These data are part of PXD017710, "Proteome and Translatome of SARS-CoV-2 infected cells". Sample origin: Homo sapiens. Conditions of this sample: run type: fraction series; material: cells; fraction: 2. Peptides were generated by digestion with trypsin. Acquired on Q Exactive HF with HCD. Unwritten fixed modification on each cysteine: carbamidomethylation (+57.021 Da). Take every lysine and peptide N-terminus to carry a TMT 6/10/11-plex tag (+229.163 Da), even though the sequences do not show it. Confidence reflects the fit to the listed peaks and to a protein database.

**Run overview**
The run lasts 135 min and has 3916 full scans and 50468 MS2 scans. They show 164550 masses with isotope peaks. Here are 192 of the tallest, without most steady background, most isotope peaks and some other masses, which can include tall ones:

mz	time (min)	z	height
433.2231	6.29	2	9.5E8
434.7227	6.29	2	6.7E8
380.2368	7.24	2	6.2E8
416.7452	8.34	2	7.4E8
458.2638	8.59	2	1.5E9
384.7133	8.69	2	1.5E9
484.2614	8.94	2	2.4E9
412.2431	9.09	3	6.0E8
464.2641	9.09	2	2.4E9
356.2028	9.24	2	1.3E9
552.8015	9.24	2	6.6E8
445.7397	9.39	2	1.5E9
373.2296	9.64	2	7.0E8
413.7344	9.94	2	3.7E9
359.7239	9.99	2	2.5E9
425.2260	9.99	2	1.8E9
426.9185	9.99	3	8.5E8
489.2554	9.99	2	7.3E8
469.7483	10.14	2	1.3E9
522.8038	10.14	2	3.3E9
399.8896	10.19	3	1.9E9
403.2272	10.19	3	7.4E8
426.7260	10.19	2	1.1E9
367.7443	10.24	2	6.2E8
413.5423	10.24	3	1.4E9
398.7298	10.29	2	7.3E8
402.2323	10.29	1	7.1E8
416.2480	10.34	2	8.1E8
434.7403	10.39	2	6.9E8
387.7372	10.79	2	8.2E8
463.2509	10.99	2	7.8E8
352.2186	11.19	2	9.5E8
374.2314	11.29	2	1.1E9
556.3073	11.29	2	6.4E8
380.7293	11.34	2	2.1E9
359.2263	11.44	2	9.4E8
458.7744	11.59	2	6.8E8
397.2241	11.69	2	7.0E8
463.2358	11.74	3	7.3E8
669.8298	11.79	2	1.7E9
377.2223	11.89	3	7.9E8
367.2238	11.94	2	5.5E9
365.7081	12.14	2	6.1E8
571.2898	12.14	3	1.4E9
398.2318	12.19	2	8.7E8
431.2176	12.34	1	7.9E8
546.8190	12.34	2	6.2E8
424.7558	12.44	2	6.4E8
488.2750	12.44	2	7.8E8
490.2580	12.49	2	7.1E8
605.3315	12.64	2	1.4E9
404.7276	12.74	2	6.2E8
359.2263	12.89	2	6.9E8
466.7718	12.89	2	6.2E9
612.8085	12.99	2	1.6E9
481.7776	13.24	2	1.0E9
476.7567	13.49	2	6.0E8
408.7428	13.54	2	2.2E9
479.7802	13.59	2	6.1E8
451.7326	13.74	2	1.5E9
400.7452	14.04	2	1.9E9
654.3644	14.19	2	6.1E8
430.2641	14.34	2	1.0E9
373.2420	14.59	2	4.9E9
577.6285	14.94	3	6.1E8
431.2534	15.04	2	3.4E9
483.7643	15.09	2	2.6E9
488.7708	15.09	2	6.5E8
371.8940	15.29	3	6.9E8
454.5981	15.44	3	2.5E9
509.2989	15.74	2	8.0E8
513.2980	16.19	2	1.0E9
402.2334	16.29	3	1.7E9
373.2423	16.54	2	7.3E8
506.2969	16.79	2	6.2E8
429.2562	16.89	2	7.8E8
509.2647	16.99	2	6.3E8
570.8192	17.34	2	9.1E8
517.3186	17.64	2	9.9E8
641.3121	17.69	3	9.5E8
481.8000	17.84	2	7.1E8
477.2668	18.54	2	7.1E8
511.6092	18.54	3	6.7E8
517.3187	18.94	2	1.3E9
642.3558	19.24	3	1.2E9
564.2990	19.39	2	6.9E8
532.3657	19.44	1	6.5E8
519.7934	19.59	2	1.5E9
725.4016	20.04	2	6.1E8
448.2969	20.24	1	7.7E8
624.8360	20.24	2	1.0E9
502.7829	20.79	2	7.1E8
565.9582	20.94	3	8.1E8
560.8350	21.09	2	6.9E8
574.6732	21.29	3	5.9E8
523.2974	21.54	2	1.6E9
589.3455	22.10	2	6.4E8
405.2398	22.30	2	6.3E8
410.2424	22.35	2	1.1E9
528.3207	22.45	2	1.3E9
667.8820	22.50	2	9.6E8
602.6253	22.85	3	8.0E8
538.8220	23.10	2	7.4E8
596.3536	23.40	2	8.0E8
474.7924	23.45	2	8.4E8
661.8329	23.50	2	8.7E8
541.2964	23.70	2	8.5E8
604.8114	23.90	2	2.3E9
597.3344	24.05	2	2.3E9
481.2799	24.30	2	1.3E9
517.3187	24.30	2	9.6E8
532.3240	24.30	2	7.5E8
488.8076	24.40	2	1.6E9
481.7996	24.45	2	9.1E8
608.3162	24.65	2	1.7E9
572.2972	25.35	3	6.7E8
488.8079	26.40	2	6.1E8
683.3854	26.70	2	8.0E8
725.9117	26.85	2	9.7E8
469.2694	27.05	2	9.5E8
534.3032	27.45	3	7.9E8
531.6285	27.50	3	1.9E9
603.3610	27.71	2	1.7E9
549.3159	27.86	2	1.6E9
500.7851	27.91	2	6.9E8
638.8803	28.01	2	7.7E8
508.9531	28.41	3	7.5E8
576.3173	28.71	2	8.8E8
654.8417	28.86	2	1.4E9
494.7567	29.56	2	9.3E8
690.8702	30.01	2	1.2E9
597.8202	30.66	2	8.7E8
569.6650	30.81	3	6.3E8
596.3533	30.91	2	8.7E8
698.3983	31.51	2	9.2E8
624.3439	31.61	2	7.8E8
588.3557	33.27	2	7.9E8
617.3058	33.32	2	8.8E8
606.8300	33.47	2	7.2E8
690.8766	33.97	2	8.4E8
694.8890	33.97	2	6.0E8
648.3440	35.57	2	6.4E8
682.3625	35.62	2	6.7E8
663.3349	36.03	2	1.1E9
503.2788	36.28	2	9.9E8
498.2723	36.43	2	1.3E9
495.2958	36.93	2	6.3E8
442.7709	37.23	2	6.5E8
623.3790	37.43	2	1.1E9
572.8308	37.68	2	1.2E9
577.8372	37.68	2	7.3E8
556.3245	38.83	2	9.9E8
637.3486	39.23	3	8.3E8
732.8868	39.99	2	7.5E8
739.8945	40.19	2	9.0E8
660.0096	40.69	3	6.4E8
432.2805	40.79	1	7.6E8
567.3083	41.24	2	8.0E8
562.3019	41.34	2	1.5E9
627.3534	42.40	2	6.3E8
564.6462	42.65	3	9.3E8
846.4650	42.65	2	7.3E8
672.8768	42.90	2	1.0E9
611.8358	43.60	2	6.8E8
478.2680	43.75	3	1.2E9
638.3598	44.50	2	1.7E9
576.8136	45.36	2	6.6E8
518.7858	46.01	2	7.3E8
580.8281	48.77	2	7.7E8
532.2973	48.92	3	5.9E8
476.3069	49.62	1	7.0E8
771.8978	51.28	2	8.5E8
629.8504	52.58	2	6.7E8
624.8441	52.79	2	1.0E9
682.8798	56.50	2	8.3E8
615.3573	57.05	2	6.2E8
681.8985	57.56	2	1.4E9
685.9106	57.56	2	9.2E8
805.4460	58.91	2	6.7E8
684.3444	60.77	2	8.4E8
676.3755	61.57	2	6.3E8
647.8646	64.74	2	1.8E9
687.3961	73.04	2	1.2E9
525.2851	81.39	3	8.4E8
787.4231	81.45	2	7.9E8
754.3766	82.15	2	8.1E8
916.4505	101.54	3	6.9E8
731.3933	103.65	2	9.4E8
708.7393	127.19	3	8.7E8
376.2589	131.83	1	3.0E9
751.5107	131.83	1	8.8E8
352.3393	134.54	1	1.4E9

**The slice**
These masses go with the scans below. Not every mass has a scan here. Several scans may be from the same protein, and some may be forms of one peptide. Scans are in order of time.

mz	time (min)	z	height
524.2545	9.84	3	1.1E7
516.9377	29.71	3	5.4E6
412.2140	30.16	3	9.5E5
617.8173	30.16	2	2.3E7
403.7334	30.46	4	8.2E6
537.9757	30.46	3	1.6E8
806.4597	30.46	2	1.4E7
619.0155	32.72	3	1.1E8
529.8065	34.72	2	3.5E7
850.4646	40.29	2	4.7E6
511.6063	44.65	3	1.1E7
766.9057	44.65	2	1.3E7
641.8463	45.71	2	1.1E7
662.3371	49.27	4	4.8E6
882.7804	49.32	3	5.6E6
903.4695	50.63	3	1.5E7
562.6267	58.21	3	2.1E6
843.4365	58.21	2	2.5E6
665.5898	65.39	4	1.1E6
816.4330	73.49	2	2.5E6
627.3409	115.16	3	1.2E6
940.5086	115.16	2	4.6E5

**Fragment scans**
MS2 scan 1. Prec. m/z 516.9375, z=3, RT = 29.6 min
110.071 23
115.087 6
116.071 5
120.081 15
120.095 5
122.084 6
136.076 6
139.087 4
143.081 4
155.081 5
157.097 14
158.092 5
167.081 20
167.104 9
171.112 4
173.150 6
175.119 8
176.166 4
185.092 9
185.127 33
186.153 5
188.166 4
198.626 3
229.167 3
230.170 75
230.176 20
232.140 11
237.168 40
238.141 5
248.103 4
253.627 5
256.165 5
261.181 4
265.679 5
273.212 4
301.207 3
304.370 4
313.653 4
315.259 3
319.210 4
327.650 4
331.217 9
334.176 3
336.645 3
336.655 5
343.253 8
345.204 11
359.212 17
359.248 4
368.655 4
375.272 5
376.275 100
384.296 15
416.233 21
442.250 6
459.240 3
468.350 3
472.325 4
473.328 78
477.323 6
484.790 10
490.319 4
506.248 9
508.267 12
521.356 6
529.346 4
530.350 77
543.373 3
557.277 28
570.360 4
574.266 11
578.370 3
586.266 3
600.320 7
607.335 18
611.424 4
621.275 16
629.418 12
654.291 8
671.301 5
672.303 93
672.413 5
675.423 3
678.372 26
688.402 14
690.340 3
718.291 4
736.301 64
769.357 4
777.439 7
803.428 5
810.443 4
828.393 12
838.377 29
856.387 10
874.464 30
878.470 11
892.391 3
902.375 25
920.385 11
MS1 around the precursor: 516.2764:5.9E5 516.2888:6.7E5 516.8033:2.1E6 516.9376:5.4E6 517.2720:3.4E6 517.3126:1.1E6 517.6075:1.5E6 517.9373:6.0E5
Fragment assignments:
230.170 → tag ion
237.168 → y2^2+
265.679 → y3^2+
331.217 → a1
359.212 → b1
359.248 → y1-NH3
376.275 → y1
442.250 → b2-CH4SO
473.328 → y2
506.248 → b2
530.350 → y3
557.277 → b3-CH4SO
621.275 → b3
629.418 → y4
672.303 → b4-CH4SO
718.291 → b4-H2O
736.301 → b4
769.357 → b5-CH4SO
856.387 → b6-CH4SO
892.391 → a6
902.375 → b6-H2O
920.385 → b6
Match: EM[+15.9949]DDPSVGPK
Estimated confidence: 0.99

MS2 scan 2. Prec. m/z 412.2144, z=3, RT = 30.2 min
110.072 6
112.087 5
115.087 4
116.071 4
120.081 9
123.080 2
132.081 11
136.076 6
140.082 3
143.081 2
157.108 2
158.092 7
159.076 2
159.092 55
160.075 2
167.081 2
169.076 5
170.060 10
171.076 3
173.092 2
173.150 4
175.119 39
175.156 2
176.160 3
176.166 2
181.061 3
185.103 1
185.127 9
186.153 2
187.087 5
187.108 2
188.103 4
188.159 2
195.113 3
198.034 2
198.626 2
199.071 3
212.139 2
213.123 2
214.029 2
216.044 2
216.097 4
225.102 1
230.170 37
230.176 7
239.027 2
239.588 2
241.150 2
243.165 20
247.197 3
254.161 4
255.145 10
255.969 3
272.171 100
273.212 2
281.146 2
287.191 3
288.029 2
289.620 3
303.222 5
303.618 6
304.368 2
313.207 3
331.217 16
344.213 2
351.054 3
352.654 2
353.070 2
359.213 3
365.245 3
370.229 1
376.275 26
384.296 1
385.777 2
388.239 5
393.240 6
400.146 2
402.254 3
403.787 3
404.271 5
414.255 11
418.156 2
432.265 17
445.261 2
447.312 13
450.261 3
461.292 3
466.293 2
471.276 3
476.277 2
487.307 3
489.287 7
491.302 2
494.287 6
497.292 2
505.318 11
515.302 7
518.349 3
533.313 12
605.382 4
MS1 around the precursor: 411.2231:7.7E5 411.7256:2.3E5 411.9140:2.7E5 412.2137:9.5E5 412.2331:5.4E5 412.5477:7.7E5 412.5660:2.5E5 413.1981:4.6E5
Fragment assignments:
112.087 → imm(R-NH3)
157.108 → y1-H2O
158.092 → y1-NH3
159.092 → imm(W)
175.119 → y1
230.170 → tag ion
254.161 → y2-H2O
255.145 → y2-NH3
272.171 → y2
303.222 → a1
331.217 → b1
404.271 → a2
414.255 → b2-H2O
432.265 → b2
505.318 → a3
515.302 → b3-H2O
533.313 → b3
Match: TTTWEDPR
Estimated confidence: 0.90

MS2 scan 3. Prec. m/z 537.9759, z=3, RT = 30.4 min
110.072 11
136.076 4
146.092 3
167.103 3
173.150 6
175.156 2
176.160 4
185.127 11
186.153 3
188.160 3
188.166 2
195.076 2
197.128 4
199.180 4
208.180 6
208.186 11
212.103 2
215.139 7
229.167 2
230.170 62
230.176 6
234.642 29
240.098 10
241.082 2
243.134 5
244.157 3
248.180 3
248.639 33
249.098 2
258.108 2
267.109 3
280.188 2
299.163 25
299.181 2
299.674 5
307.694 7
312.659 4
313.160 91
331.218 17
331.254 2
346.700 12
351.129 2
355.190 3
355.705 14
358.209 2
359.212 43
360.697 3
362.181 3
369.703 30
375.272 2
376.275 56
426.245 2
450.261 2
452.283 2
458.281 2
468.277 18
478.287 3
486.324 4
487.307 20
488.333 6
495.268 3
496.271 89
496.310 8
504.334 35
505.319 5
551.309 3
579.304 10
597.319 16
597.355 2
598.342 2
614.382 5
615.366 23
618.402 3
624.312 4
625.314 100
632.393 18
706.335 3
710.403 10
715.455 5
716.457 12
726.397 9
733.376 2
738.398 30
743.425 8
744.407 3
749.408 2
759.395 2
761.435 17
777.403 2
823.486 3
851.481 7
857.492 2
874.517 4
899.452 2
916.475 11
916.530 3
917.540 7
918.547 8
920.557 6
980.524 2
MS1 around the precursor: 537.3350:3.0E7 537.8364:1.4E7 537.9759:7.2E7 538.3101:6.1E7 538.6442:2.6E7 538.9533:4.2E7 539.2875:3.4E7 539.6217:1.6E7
Fragment assignments:
110.072 → imm(H)
215.139 → internal EL-CO
230.170 → tag ion
240.098 → internal EQ-H2O
243.134 → internal EL
244.157 → y2-NH3^2+
248.639 → b2^2+
249.098 → internal HE-H2O
258.108 → internal EQ
267.109 → internal HE
313.160 → b3^2+
331.218 → a1
359.212 → b1
360.697 → b4-H2O^2+
369.703 → b4^2+
376.275 → y1
426.245 → b5^2+
468.277 → a2
486.324 → y2-H2O
487.307 → y2-NH3
496.271 → b2
504.334 → y2
597.319 → a3
614.382 → y3-H2O
615.366 → y3-NH3
625.314 → b3
632.393 → y3
710.403 → a4
738.398 → b4
743.425 → y4-H2O
744.407 → y4-NH3
761.435 → y4
823.486 → a5
851.481 → b5
857.492 → y5-NH3
874.517 → y5
980.524 → b6
Match: EHELLEQQK
Estimated confidence: 0.99

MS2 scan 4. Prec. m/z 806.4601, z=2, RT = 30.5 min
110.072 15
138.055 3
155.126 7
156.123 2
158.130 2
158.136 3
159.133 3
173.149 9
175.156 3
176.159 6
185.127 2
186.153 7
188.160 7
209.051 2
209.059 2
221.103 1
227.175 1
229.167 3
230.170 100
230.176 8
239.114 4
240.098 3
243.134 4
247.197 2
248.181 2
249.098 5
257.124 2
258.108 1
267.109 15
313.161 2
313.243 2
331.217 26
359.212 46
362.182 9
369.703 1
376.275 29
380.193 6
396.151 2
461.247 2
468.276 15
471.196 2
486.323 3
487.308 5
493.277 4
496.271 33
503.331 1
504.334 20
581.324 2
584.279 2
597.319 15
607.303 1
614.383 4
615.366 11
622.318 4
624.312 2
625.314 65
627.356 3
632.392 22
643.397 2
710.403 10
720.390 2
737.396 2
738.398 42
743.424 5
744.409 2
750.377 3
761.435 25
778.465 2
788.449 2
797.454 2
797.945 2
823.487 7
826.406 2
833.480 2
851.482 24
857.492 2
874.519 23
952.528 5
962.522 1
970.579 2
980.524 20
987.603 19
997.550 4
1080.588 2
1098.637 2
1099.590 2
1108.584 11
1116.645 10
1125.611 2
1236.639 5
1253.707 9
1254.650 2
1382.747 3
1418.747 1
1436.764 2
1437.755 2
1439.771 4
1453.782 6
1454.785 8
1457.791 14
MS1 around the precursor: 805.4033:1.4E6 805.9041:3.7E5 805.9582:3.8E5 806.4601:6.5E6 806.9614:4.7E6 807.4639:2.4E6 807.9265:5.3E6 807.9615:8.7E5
Same neutral mass as scan 3, at another charge and at about the same time. Shared peaks include scan 3's b4^2+, b5, b6, y1, y2, y3, y4 and y5.
Fragment assignments:
110.072 → imm(H)
227.175 → internal LL
230.170 → tag ion
239.114 → internal HE-CO
240.098 → internal EQ-H2O
243.134 → internal EL
249.098 → internal HE-H2O
257.124 → internal QQ
258.108 → internal EQ
267.109 → internal HE
331.217 → a1
359.212 → b1
362.182 → internal HEL-H2O
369.703 → b4^2+
376.275 → y1
380.193 → internal HEL
468.276 → a2
486.323 → y2-H2O
487.308 → y2-NH3
493.277 → internal HELL
496.271 → b2
504.334 → y2
597.319 → a3
607.303 → b3-H2O
614.383 → y3-H2O
615.366 → y3-NH3
625.314 → b3
627.356 → y8^2+
632.392 → y3
710.403 → a4
720.390 → b4-H2O
738.398 → b4
743.424 → y4-H2O
744.409 → y4-NH3
761.435 → y4
797.454 → p-H2O^2+
797.945 → p-NH3^2+
823.487 → a5
851.482 → b5
857.492 → y5-NH3
874.519 → y5
952.528 → a6
962.522 → b6-H2O
970.579 → y6-NH3
980.524 → b6
987.603 → y6
1080.588 → a7
1098.637 → y7-H2O
1108.584 → b7
1116.645 → y7
1236.639 → b8
1253.707 → y8
Match: EHELLEQQK
Estimated confidence: 0.99

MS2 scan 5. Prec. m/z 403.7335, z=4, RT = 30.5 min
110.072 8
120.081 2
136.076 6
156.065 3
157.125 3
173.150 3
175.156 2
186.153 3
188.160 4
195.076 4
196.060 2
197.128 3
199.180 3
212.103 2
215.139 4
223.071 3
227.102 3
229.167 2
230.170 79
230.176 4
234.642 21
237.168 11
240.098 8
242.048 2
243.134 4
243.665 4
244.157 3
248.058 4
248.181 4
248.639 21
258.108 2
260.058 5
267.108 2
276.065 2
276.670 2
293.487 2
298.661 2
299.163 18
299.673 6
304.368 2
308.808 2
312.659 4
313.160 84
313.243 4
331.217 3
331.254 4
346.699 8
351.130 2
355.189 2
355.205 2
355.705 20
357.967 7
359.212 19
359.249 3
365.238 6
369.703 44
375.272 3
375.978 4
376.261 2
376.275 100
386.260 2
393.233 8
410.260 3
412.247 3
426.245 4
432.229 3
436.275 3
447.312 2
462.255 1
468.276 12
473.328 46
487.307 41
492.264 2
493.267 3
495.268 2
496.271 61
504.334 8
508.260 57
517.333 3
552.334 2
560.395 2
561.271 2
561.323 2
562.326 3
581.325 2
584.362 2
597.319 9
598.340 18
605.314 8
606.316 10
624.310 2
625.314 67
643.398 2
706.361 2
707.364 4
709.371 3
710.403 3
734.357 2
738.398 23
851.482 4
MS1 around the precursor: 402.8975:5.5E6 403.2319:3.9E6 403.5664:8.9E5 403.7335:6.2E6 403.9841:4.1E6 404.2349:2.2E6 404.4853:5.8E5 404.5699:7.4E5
The same neutral mass as scan 4, in a different charge state and at about the same time. Recurring here: scan 4's b1, b2, b3, b4, b4^2+, b5, y1 and y2.
Fragment assignments:
110.072 → imm(H)
215.139 → internal EL-CO
230.170 → tag ion
240.098 → internal EQ-H2O
243.134 → internal EL
244.157 → y2-NH3^2+
248.639 → b2^2+
258.108 → internal EQ
267.108 → internal HE
313.160 → b3^2+
331.217 → a1
359.212 → b1
359.249 → y1-NH3
369.703 → b4^2+
376.275 → y1
426.245 → b5^2+
468.276 → a2
487.307 → y2-NH3
496.271 → b2
504.334 → y2
597.319 → a3
625.314 → b3
710.403 → a4
738.398 → b4
851.482 → b5
Match: EHELLEQQK
Estimated confidence: 0.99

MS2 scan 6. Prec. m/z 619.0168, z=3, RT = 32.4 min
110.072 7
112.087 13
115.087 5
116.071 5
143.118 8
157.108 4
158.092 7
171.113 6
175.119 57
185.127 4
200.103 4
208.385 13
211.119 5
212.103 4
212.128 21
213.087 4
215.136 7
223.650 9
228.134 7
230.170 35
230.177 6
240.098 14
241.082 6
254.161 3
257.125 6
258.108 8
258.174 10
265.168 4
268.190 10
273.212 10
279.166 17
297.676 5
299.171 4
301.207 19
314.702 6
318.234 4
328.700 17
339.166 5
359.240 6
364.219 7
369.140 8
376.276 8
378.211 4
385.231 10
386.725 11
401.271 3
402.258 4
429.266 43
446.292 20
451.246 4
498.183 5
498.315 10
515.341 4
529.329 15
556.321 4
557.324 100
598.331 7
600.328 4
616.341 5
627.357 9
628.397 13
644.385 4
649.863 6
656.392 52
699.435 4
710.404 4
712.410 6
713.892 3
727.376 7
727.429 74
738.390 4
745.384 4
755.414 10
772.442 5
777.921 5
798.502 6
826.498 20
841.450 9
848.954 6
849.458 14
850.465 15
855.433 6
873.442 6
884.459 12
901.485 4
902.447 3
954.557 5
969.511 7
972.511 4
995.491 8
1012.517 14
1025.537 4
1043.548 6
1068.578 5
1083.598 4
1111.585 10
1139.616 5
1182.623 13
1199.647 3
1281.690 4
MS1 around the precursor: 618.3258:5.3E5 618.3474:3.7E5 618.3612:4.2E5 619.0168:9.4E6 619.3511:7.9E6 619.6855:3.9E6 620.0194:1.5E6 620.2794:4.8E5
Fragment assignments:
112.087 → imm(R-NH3)
143.118 → internal VA-CO
157.108 → y1-H2O
158.092 → y1-NH3
171.113 → internal VA
175.119 → y1
185.127 → internal IA
228.134 → internal QV
230.170 → tag ion
240.098 → internal QE-H2O
257.125 → internal QQ
258.108 → internal QE
258.174 → y4^2+
273.212 → a1
299.171 → internal QVA
301.207 → b1
378.211 → y6-NH3^2+
385.231 → y3-NH3
386.725 → y6^2+
401.271 → a2
402.258 → y3
429.266 → b2
451.246 → y7^2+
498.315 → y4-NH3
515.341 → y4
529.329 → a3
557.324 → b3
600.328 → y10^2+
627.357 → y5-NH3
628.397 → a4
644.385 → y5
649.863 → y11^2+
656.392 → b4
699.435 → a5
710.404 → b5-NH3
713.892 → y12^2+
727.429 → b5
755.414 → y6-NH3
772.442 → y6
777.921 → y13^2+
798.502 → a6
826.498 → b6
884.459 → y7-NH3
901.485 → y7
954.557 → b7
1012.517 → y8-NH3
1083.598 → b8
1111.585 → y9-NH3
1182.623 → y10-NH3
1199.647 → y10
1281.690 → y11-NH3
Match: AQQVAVQEQEIARR
Estimated confidence: 0.99

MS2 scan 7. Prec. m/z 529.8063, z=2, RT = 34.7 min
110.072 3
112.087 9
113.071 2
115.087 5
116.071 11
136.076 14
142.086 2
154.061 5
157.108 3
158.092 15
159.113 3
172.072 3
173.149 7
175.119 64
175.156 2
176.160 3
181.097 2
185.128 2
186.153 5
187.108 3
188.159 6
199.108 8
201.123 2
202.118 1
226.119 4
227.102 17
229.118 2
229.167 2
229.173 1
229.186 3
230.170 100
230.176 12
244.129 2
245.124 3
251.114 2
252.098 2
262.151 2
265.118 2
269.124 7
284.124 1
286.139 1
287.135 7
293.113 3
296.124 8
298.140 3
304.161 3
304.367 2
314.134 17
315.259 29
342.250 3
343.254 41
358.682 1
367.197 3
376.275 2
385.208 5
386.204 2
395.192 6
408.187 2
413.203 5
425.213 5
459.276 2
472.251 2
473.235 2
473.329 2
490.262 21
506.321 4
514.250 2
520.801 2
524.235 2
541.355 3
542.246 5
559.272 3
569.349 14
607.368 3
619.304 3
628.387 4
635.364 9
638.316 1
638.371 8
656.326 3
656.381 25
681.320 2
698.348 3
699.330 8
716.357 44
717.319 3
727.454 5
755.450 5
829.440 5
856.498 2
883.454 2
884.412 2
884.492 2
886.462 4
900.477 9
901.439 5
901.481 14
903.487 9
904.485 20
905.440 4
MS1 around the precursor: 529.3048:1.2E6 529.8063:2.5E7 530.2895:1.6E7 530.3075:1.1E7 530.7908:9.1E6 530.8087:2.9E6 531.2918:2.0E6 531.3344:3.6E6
Fragment assignments:
112.087 → imm(R-NH3)
157.108 → y1-H2O
158.092 → y1-NH3
159.113 → internal SV-CO
175.119 → y1
187.108 → internal SV
199.108 → internal PE-CO
201.123 → internal VE-CO
227.102 → internal PE
229.118 → internal VE
230.170 → tag ion
287.135 → y2-NH3
296.124 → internal PES-H2O
304.161 → y2
314.134 → internal PES
315.259 → a1
343.254 → b1
358.682 → y6^2+
386.204 → y3-NH3
413.203 → internal PESV
472.251 → y4-H2O
473.235 → y4-NH3
490.262 → y4
520.801 → p-H2O^2+
541.355 → a3
542.246 → internal PESVE
569.349 → b3
619.304 → y5
628.387 → a4
638.371 → b4-H2O
656.381 → b4
698.348 → y6-H2O
699.330 → y6-NH3
716.357 → y6
727.454 → a5
755.450 → b5
856.498 → a6
884.492 → b6
Match: LPESVER
Estimated confidence: 0.99

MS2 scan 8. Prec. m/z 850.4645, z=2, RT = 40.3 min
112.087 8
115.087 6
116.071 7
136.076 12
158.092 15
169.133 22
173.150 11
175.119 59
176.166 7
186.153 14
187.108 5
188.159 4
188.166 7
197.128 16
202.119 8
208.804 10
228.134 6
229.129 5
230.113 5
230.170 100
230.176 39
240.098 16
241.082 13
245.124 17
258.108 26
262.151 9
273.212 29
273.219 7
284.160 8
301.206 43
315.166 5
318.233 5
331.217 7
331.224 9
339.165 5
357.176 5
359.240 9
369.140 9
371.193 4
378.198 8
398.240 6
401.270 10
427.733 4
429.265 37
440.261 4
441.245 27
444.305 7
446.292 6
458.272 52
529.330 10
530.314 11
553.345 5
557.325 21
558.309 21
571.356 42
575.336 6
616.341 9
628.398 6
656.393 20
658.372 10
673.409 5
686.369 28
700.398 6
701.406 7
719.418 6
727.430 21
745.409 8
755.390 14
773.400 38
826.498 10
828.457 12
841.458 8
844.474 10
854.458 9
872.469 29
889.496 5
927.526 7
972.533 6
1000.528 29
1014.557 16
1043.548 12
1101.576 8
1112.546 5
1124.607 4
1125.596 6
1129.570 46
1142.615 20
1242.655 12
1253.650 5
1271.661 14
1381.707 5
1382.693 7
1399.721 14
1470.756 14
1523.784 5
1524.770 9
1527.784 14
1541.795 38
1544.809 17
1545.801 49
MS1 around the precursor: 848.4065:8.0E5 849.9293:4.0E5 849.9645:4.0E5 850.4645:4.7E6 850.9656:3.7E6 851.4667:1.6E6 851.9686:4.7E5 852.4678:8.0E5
Compared with scan 6, this peptide measures about 155.11 Da lighter. Shared peaks include that scan's b1, b2, b3, b4, b5, b6 and y1.
Fragment assignments:
112.087 → imm(R-NH3)
158.092 → y1-NH3
175.119 → y1
229.129 → y2-NH3
230.170 → tag ion
273.212 → a1
301.206 → b1
359.240 → y3
371.193 → internal QEI
398.240 → internal QVAV
401.270 → a2
429.265 → b2
529.330 → a3
557.325 → b3
616.341 → y5
628.398 → a4
656.393 → b4
727.430 → b5
826.498 → b6
841.458 → p-H2O^2+
1125.596 → y10-H2O
1253.650 → y11-H2O
1271.661 → y11
1381.707 → y12-H2O
1382.693 → y12-NH3
1399.721 → y12
Match: AQQVAVQ[+0.9840]EQEIAR
Estimated confidence: 0.90
Also possible: AQQVAVQEQ[+0.9840]EIAR, 0.05
The doubt is over which residue is modified.

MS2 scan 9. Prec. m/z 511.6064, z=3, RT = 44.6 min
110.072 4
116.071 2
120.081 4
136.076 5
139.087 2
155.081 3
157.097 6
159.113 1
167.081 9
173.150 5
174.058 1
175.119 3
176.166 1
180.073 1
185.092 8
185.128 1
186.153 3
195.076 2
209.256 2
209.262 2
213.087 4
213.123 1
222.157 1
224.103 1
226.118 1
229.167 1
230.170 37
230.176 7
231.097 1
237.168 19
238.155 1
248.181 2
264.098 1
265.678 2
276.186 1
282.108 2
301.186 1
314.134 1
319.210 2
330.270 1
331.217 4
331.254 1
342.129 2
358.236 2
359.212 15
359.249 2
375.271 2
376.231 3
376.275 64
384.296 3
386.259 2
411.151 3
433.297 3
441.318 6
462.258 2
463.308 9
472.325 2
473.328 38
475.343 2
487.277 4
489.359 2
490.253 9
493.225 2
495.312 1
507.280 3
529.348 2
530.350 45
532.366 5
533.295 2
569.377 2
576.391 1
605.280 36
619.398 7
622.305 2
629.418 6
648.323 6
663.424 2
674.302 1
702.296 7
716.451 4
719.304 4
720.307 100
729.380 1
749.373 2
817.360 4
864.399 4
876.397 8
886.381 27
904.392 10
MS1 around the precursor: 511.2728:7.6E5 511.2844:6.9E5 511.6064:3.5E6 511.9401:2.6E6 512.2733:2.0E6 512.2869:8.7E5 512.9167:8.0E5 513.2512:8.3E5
Against scan 1, the neutral mass is about 15.99 Da lighter. The peaks in common include scan 1's b1, y1, y2, y2^2+, y3, y3^2+ and y4. Shifted by that mass: scan 1's b2 to 490.253, b3 to 605.280, b4 to 720.307, b6 to 904.392.
Fragment assignments:
155.081 → internal GP
157.097 → internal VG
167.081 → internal PS-H2O
185.092 → internal PS
213.087 → internal DP
230.170 → tag ion
237.168 → y2^2+
265.678 → y3^2+
331.217 → a1
359.212 → b1
359.249 → y1-NH3
376.275 → y1
462.258 → a2
473.328 → y2
490.253 → b2
530.350 → y3
605.280 → b3
629.418 → y4
702.296 → b4-H2O
716.451 → y5
720.307 → b4
817.360 → b5
876.397 → a6
886.381 → b6-H2O
904.392 → b6
Match: EMDDPSVGPK
Estimated confidence: 0.99

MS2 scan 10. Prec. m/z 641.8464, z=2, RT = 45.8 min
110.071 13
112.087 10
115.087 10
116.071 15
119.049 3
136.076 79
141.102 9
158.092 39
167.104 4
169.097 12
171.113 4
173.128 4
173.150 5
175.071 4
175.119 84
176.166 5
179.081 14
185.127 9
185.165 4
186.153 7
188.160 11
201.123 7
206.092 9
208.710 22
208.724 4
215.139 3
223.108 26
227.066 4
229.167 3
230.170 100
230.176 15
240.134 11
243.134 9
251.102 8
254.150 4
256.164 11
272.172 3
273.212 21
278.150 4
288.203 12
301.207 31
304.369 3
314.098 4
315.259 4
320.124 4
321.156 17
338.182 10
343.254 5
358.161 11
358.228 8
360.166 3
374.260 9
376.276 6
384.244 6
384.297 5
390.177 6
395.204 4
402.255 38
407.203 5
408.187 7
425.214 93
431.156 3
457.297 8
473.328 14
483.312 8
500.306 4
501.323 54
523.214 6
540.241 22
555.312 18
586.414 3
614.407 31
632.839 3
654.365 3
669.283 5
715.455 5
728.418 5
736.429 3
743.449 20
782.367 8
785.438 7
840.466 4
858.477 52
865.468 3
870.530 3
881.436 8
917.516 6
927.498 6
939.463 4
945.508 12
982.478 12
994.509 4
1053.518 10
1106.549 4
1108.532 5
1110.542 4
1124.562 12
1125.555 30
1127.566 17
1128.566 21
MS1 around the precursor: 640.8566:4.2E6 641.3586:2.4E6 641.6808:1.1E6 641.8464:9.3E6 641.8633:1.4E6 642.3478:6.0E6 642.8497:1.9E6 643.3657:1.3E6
Fragment assignments:
112.087 → imm(R-NH3)
136.076 → imm(Y)
158.092 → y1-NH3
173.128 → internal TV-CO
175.119 → y1
201.123 → internal TV
215.139 → internal LE-CO
223.108 → internal SY-CO
230.170 → tag ion
243.134 → internal LE
251.102 → internal SY
273.212 → a1
301.207 → b1
321.156 → y2-NH3
338.182 → y2
358.161 → internal LED
374.260 → a2
384.244 → b2-H2O
402.255 → b2
407.203 → y3-H2O
408.187 → y3-NH3
425.214 → y3
473.328 → a3
483.312 → b3-H2O
501.323 → b3
523.214 → y4-NH3
540.241 → y4
586.414 → a4
614.407 → b4
632.839 → p-H2O^2+
669.283 → y5
715.455 → a5
743.449 → b5
782.367 → y6
840.466 → b6-H2O
858.477 → b6
881.436 → y7
917.516 → a7
927.498 → b7-H2O
945.508 → b7
982.478 → y8
Match: ATVLEDSYR
Estimated confidence: 0.99

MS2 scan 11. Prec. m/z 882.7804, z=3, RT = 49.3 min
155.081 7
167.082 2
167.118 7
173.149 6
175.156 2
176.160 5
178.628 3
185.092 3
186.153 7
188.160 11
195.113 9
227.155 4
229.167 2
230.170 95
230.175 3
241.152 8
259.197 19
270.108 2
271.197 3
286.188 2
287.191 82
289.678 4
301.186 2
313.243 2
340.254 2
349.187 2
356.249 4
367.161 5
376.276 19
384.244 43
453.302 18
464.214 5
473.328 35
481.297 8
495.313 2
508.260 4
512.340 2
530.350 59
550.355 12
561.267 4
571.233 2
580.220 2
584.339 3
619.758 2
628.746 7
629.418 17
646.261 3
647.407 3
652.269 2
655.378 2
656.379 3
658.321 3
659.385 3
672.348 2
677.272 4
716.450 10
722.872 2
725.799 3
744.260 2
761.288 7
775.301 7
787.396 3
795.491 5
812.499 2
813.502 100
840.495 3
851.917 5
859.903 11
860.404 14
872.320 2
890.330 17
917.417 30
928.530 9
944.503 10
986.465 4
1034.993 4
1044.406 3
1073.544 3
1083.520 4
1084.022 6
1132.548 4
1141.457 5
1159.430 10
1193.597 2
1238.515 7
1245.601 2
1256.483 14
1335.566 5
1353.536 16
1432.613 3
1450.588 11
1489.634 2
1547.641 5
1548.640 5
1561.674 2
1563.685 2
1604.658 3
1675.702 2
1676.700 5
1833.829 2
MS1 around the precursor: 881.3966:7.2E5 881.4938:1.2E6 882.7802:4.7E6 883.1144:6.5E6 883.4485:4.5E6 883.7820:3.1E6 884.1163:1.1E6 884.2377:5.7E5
Compared with scan 9, this peptide measures about 1113.52 Da heavier. Shared peaks include scan 9's y1, y2, y3, y4 and y5. Shifted by that mass: that scan's b4 to 1833.829 (b15 here).
Fragment assignments:
155.081 → internal PG
167.082 → internal PS-H2O
167.118 → internal PP-CO
185.092 → internal PS
195.113 → internal PP
230.170 → tag ion
259.197 → a1
270.108 → internal PGD
287.191 → b1
349.187 → internal PPPG
356.249 → a2
367.161 → internal PPGD
376.276 → y1
384.244 → b2
453.302 → a3
464.214 → internal PPPGD
473.328 → y2
481.297 → b3
512.340 → y3-H2O
530.350 → y3
561.267 → internal PPPPGD
629.418 → y4
672.348 → b11^2+
716.450 → y5
787.396 → y12^2+
795.491 → y6-H2O
813.502 → y6
851.917 → y13^2+
859.903 → b14^2+
860.404 → b14^2+ 13C
917.417 → b15^2+
928.530 → y7
944.503 → b8
986.465 → y16^2+
1034.993 → y17^2+
1073.544 → b9
1083.520 → y18^2+
1084.022 → y18^2+ 13C
1833.829 → b15
Match: GPPPPPGDENREMDDPSVGPK
Estimated confidence: 0.99

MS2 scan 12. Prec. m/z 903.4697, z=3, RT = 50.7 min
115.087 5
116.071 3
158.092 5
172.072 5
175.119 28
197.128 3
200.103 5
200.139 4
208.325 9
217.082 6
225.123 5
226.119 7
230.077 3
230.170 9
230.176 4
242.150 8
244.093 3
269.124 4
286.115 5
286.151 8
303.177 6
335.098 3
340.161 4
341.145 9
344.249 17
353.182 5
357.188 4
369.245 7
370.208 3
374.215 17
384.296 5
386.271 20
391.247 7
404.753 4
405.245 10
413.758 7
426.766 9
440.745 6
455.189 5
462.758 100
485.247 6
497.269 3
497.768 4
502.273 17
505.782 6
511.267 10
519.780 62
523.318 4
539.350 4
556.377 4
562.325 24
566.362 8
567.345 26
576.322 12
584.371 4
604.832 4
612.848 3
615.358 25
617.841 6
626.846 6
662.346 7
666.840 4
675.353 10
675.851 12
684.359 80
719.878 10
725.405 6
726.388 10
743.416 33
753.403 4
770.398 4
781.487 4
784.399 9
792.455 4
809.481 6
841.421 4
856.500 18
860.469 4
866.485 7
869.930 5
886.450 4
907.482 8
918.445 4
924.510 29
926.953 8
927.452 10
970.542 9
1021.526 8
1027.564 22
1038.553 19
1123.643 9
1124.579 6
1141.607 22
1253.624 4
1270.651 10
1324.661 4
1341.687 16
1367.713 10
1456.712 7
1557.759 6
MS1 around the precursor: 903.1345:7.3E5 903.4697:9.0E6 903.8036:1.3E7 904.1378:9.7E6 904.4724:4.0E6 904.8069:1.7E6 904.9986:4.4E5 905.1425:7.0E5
Fragment assignments:
158.092 → y1-NH3
172.072 → internal NG
175.119 → y1
200.103 → internal QA
217.082 → internal TD
226.119 → internal PQ
230.077 → internal DN
230.170 → tag ion
242.150 → internal IQ
244.093 → internal QD
286.115 → internal NGN
286.151 → y2-NH3
303.177 → y2
341.145 → internal PQD
357.188 → y3-NH3
370.208 → internal QLQ
374.215 → y3
386.271 → b1
405.245 → b5^2+
455.189 → internal PQDN
462.758 → b6^2+
485.247 → y4-NH3
502.273 → y4
511.267 → b7-NH3^2+
519.780 → b7^2+
556.377 → a3
566.362 → b3-H2O
567.345 → b3-NH3
576.322 → b8^2+
584.371 → b3
615.358 → y5
617.841 → b9-H2O^2+
626.846 → b9^2+
662.346 → y12-H2O^2+
675.353 → b10-H2O^2+
675.851 → b10-NH3^2+
684.359 → b10^2+
719.878 → b11^2+
726.388 → y6-NH3
743.416 → y6
781.487 → a5
784.399 → b12^2+
792.455 → b5-NH3
809.481 → b5
841.421 → b13^2+
856.500 → y7
869.930 → b14^2+
907.482 → b6-NH3
918.445 → b15-NH3^2+
924.510 → b6
926.953 → b15^2+
927.452 → b15^2+ 13C
970.542 → y8
1021.526 → b7-NH3
1027.564 → y9
1038.553 → b7
1124.579 → y10-NH3
1141.607 → y10
1253.624 → y11-NH3
1270.651 → y11
1324.661 → y12-NH3
1341.687 → y12
1367.713 → b10
1456.712 → y13
1557.759 → y14
Match: RPTPQDNLTDAENGNIQLQAQR
Estimated confidence: 0.99

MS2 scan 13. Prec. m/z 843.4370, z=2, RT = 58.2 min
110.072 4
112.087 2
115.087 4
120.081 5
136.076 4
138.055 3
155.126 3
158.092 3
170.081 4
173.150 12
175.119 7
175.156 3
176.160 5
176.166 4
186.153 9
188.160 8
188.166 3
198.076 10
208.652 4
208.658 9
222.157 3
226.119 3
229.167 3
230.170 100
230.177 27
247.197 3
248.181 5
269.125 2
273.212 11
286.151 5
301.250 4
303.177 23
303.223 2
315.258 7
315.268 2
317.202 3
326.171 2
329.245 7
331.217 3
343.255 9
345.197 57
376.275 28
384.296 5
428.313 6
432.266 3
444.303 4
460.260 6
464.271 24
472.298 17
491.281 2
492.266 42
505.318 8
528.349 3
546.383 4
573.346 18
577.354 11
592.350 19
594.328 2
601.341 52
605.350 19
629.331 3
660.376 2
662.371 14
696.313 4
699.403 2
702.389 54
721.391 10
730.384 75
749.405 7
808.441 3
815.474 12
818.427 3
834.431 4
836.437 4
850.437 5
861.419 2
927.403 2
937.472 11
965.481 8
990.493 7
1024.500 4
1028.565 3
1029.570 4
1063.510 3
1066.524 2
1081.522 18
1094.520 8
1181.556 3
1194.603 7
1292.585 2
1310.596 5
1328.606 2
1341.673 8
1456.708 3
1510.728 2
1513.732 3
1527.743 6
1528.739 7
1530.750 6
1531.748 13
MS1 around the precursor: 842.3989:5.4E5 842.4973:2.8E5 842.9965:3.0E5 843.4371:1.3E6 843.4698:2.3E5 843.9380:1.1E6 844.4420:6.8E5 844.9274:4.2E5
Fragment assignments:
120.081 → imm(F)
230.170 → tag ion
317.202 → a1
345.197 → b1
376.275 → y1
464.271 → a2
492.266 → b2
505.318 → y2
577.354 → a3
592.350 → y3
605.350 → b3
662.371 → b4
721.391 → y4
749.405 → b5
808.441 → a6
818.427 → b6-H2O
834.431 → p-H2O^2+
836.437 → b6
850.437 → y5
937.472 → y6
965.481 → b7
1024.500 → y7
1063.510 → y8-H2O
1066.524 → a8
1081.522 → y8
1094.520 → b8
1181.556 → b9
1194.603 → y9
1292.585 → b10-H2O
1310.596 → b10
1341.673 → y10
Match: DFLGSSEESEK
Estimated confidence: 0.99
Another precursor seems to contribute: TELSQSDMFDQR (2+), giving y1 175.119, y2 303.177, b2 460.260, b3 573.346, b4 660.376, y5 696.313, b7 990.493

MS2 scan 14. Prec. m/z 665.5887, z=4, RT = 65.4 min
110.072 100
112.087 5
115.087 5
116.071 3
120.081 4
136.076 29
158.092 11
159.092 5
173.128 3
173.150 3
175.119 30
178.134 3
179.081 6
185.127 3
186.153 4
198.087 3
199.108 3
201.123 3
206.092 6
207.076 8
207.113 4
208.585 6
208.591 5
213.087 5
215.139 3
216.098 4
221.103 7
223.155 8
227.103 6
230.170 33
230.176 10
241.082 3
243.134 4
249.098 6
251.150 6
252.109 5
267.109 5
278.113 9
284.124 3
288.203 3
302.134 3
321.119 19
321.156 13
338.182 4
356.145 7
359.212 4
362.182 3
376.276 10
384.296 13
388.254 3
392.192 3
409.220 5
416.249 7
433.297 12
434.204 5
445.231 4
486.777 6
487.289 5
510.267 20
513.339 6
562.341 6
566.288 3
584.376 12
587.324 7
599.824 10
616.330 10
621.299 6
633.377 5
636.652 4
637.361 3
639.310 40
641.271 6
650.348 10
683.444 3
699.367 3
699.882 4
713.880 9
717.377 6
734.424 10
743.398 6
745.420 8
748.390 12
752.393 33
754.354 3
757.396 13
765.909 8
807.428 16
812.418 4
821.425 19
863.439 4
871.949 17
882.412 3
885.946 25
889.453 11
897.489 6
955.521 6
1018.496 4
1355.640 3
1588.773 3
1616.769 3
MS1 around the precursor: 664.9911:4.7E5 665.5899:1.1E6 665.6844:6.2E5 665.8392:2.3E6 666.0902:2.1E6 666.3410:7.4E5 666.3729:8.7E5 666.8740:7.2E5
Fragment assignments:
110.072 → imm(H)
112.087 → imm(R-NH3)
136.076 → imm(Y)
158.092 → y1-NH3
159.092 → imm(W)
173.128 → internal TV-CO
175.119 → y1
198.087 → internal SQ-H2O
199.108 → internal PE-CO
201.123 → internal TV
215.139 → internal IE-CO
216.098 → internal SQ
223.155 → internal HI-CO
227.103 → internal PE
230.170 → tag ion
243.134 → internal IE
249.098 → internal EH-H2O
251.150 → internal HI
267.109 → internal EH
284.124 → internal AET-H2O
302.134 → internal AET
321.156 → y2-NH3
338.182 → y2
356.145 → internal PEE
388.254 → a1
392.192 → y3-NH3
409.220 → y3
416.249 → b1
445.231 → y7^2+
486.777 → b6^2+
487.289 → b2
510.267 → y4
599.824 → b8^2+
616.330 → b3
621.299 → y5-H2O
636.652 → b14^3+
639.310 → y5
699.367 → b4-H2O
713.880 → b10^2+
717.377 → b4
748.390 → b11-H2O^2+
752.393 → y6
757.396 → b11^2+
812.418 → b12-H2O^2+
821.425 → b12^2+
885.946 → b13^2+
889.453 → y7
955.521 → b6-NH3
1018.496 → y8
Match: WAETVRPEEVSQEHIETAYR
Estimated confidence: 0.99

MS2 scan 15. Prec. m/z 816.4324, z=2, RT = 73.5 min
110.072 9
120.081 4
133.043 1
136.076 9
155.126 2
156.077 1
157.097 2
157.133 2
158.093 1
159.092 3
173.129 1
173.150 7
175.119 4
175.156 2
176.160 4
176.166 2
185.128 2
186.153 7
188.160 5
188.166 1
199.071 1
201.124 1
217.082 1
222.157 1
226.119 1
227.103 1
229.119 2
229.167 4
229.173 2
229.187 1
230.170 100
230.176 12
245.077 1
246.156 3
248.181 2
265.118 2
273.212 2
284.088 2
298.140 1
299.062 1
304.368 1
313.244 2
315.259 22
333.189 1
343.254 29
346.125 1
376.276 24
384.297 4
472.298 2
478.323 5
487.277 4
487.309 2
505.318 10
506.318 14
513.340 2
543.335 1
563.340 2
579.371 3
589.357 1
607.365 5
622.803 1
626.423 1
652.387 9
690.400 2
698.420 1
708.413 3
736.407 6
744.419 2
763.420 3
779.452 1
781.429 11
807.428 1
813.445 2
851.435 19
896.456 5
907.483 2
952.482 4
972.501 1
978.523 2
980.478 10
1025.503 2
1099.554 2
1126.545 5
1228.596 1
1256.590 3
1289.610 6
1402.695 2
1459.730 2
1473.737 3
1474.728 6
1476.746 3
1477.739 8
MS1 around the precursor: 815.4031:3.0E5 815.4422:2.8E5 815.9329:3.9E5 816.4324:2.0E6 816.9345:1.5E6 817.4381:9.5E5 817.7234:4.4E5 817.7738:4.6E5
Fragment assignments:
120.081 → imm(F)
136.076 → imm(Y)
217.082 → internal ED-CO
230.170 → tag ion
245.077 → internal ED
265.118 → internal YT
315.259 → a1
343.254 → b1
346.125 → internal TED
376.276 → y1
478.323 → a2
487.309 → y2-H2O
505.318 → y2
506.318 → b2
579.371 → a3
589.357 → b3-H2O
607.365 → b3
652.387 → y3
708.413 → a4
736.407 → b4
763.420 → y4-H2O
781.429 → y4
807.428 → p-H2O^2+
851.435 → b5
896.456 → y5
952.482 → a6
980.478 → b6
1025.503 → y6
1126.545 → y7
1228.596 → a8
1256.590 → b8
1289.610 → y8
Match: LYTEDEFEK
Estimated confidence: 0.99

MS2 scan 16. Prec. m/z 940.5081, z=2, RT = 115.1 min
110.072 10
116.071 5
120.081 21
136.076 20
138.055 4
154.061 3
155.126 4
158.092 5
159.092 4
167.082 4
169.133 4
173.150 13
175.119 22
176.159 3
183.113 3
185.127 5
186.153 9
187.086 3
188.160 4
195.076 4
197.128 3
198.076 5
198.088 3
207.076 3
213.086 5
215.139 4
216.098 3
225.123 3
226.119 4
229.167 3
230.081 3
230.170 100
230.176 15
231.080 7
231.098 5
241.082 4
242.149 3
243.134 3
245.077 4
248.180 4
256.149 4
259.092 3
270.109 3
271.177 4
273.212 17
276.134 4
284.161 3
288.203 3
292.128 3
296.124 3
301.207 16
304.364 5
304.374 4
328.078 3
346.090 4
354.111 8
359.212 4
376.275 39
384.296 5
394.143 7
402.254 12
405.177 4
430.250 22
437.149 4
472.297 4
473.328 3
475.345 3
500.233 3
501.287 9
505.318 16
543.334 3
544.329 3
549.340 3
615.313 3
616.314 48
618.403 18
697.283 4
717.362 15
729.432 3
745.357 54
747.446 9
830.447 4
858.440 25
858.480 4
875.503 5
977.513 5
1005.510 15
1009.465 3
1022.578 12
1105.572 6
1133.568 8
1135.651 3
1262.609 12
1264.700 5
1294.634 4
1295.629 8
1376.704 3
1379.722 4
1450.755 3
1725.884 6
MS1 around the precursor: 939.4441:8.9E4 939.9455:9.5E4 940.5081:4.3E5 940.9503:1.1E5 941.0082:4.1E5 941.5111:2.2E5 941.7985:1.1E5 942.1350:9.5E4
Fragment assignments:
120.081 → imm(F)
215.139 → internal EI-CO
225.123 → internal EI-H2O
230.170 → tag ion
243.134 → internal EI
245.077 → internal DE
273.212 → a1
276.134 → internal FQ
301.207 → b1
376.275 → y1
402.254 → a2
405.177 → internal FQE
430.250 → b2
500.233 → internal QELE
501.287 → b3
505.318 → y2
616.314 → b4
618.403 → y3
717.362 → a5
729.432 → y4-H2O
745.357 → b5
747.446 → y4
830.447 → a6
858.440 → b6
858.480 → y5-NH3
875.503 → y5
977.513 → a7
1005.510 → b7
1022.578 → y6
1105.572 → a8
1133.568 → b8
1135.651 → y7
1262.609 → b9
1264.700 → y8
1379.722 → y9
1450.755 → y10
Match: AEADEIFQELEK
Estimated confidence: 0.99

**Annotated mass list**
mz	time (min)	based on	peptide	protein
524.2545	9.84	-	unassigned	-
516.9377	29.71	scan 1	EM[+15.9949]DDPSVGPK	SF3B2
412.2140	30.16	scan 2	TTTWEDPR	NEDD4 (or a close relative)
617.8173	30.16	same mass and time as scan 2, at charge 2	TTTWEDPR	NEDD4 (or a close relative)
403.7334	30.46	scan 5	EHELLEQQK	SF3B2
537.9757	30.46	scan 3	EHELLEQQK	SF3B2
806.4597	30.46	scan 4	EHELLEQQK	SF3B2
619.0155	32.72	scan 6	AQQVAVQEQEIARR	FLOT1
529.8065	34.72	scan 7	LPESVER	FLOT1
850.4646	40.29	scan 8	AQQVAVQ[+0.9840]EQEIAR (site uncertain)	FLOT1
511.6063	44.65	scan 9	EMDDPSVGPK	SF3B2
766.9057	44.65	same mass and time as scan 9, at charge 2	EMDDPSVGPK	SF3B2
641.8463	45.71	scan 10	ATVLEDSYR	NEDD4
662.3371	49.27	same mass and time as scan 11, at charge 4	GPPPPPGDENREMDDPSVGPK	SF3B2
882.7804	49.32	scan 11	GPPPPPGDENREMDDPSVGPK	SF3B2
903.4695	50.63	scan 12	RPTPQDNLTDAENGNIQLQAQR	NEDD4
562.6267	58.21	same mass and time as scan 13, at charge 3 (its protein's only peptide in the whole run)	DFLGSSEESEK	LLGL1 (rests on one peptide)
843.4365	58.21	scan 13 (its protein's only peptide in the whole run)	DFLGSSEESEK	LLGL1 (rests on one peptide)
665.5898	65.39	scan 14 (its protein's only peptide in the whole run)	WAETVRPEEVSQEHIETAYR	USP48 (rests on one peptide)
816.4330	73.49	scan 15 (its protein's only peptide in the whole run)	LYTEDEFEK	DHX33 (rests on one peptide)
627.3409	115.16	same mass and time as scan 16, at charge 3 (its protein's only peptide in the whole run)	AEADEIFQELEK	ALKBH2 (rests on one peptide)
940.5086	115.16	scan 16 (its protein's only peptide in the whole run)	AEADEIFQELEK	ALKBH2 (rests on one peptide)

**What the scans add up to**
- Scans 1, 3, 4, 5, 9 and 11: 3 peptides of Splicing factor 3B subunit 2 (SF3B2, Q13435). These scans cover residues 174-182 and 248-268 of its 895 residues.
- Scans 2, 10 and 12: 3 peptides of E3 ubiquitin-protein ligase NEDD4 (NEDD4, P46934). These scans cover residues 640-661, 865-872 and 969-977 of its 1319 residues. 1 of the peptides could also come from a close relative.
- Scans 6, 7 and 8: 3 peptides of Flotillin-1 (FLOT1, O75955). These scans cover residues 262-275 and 404-410 of its 427 residues.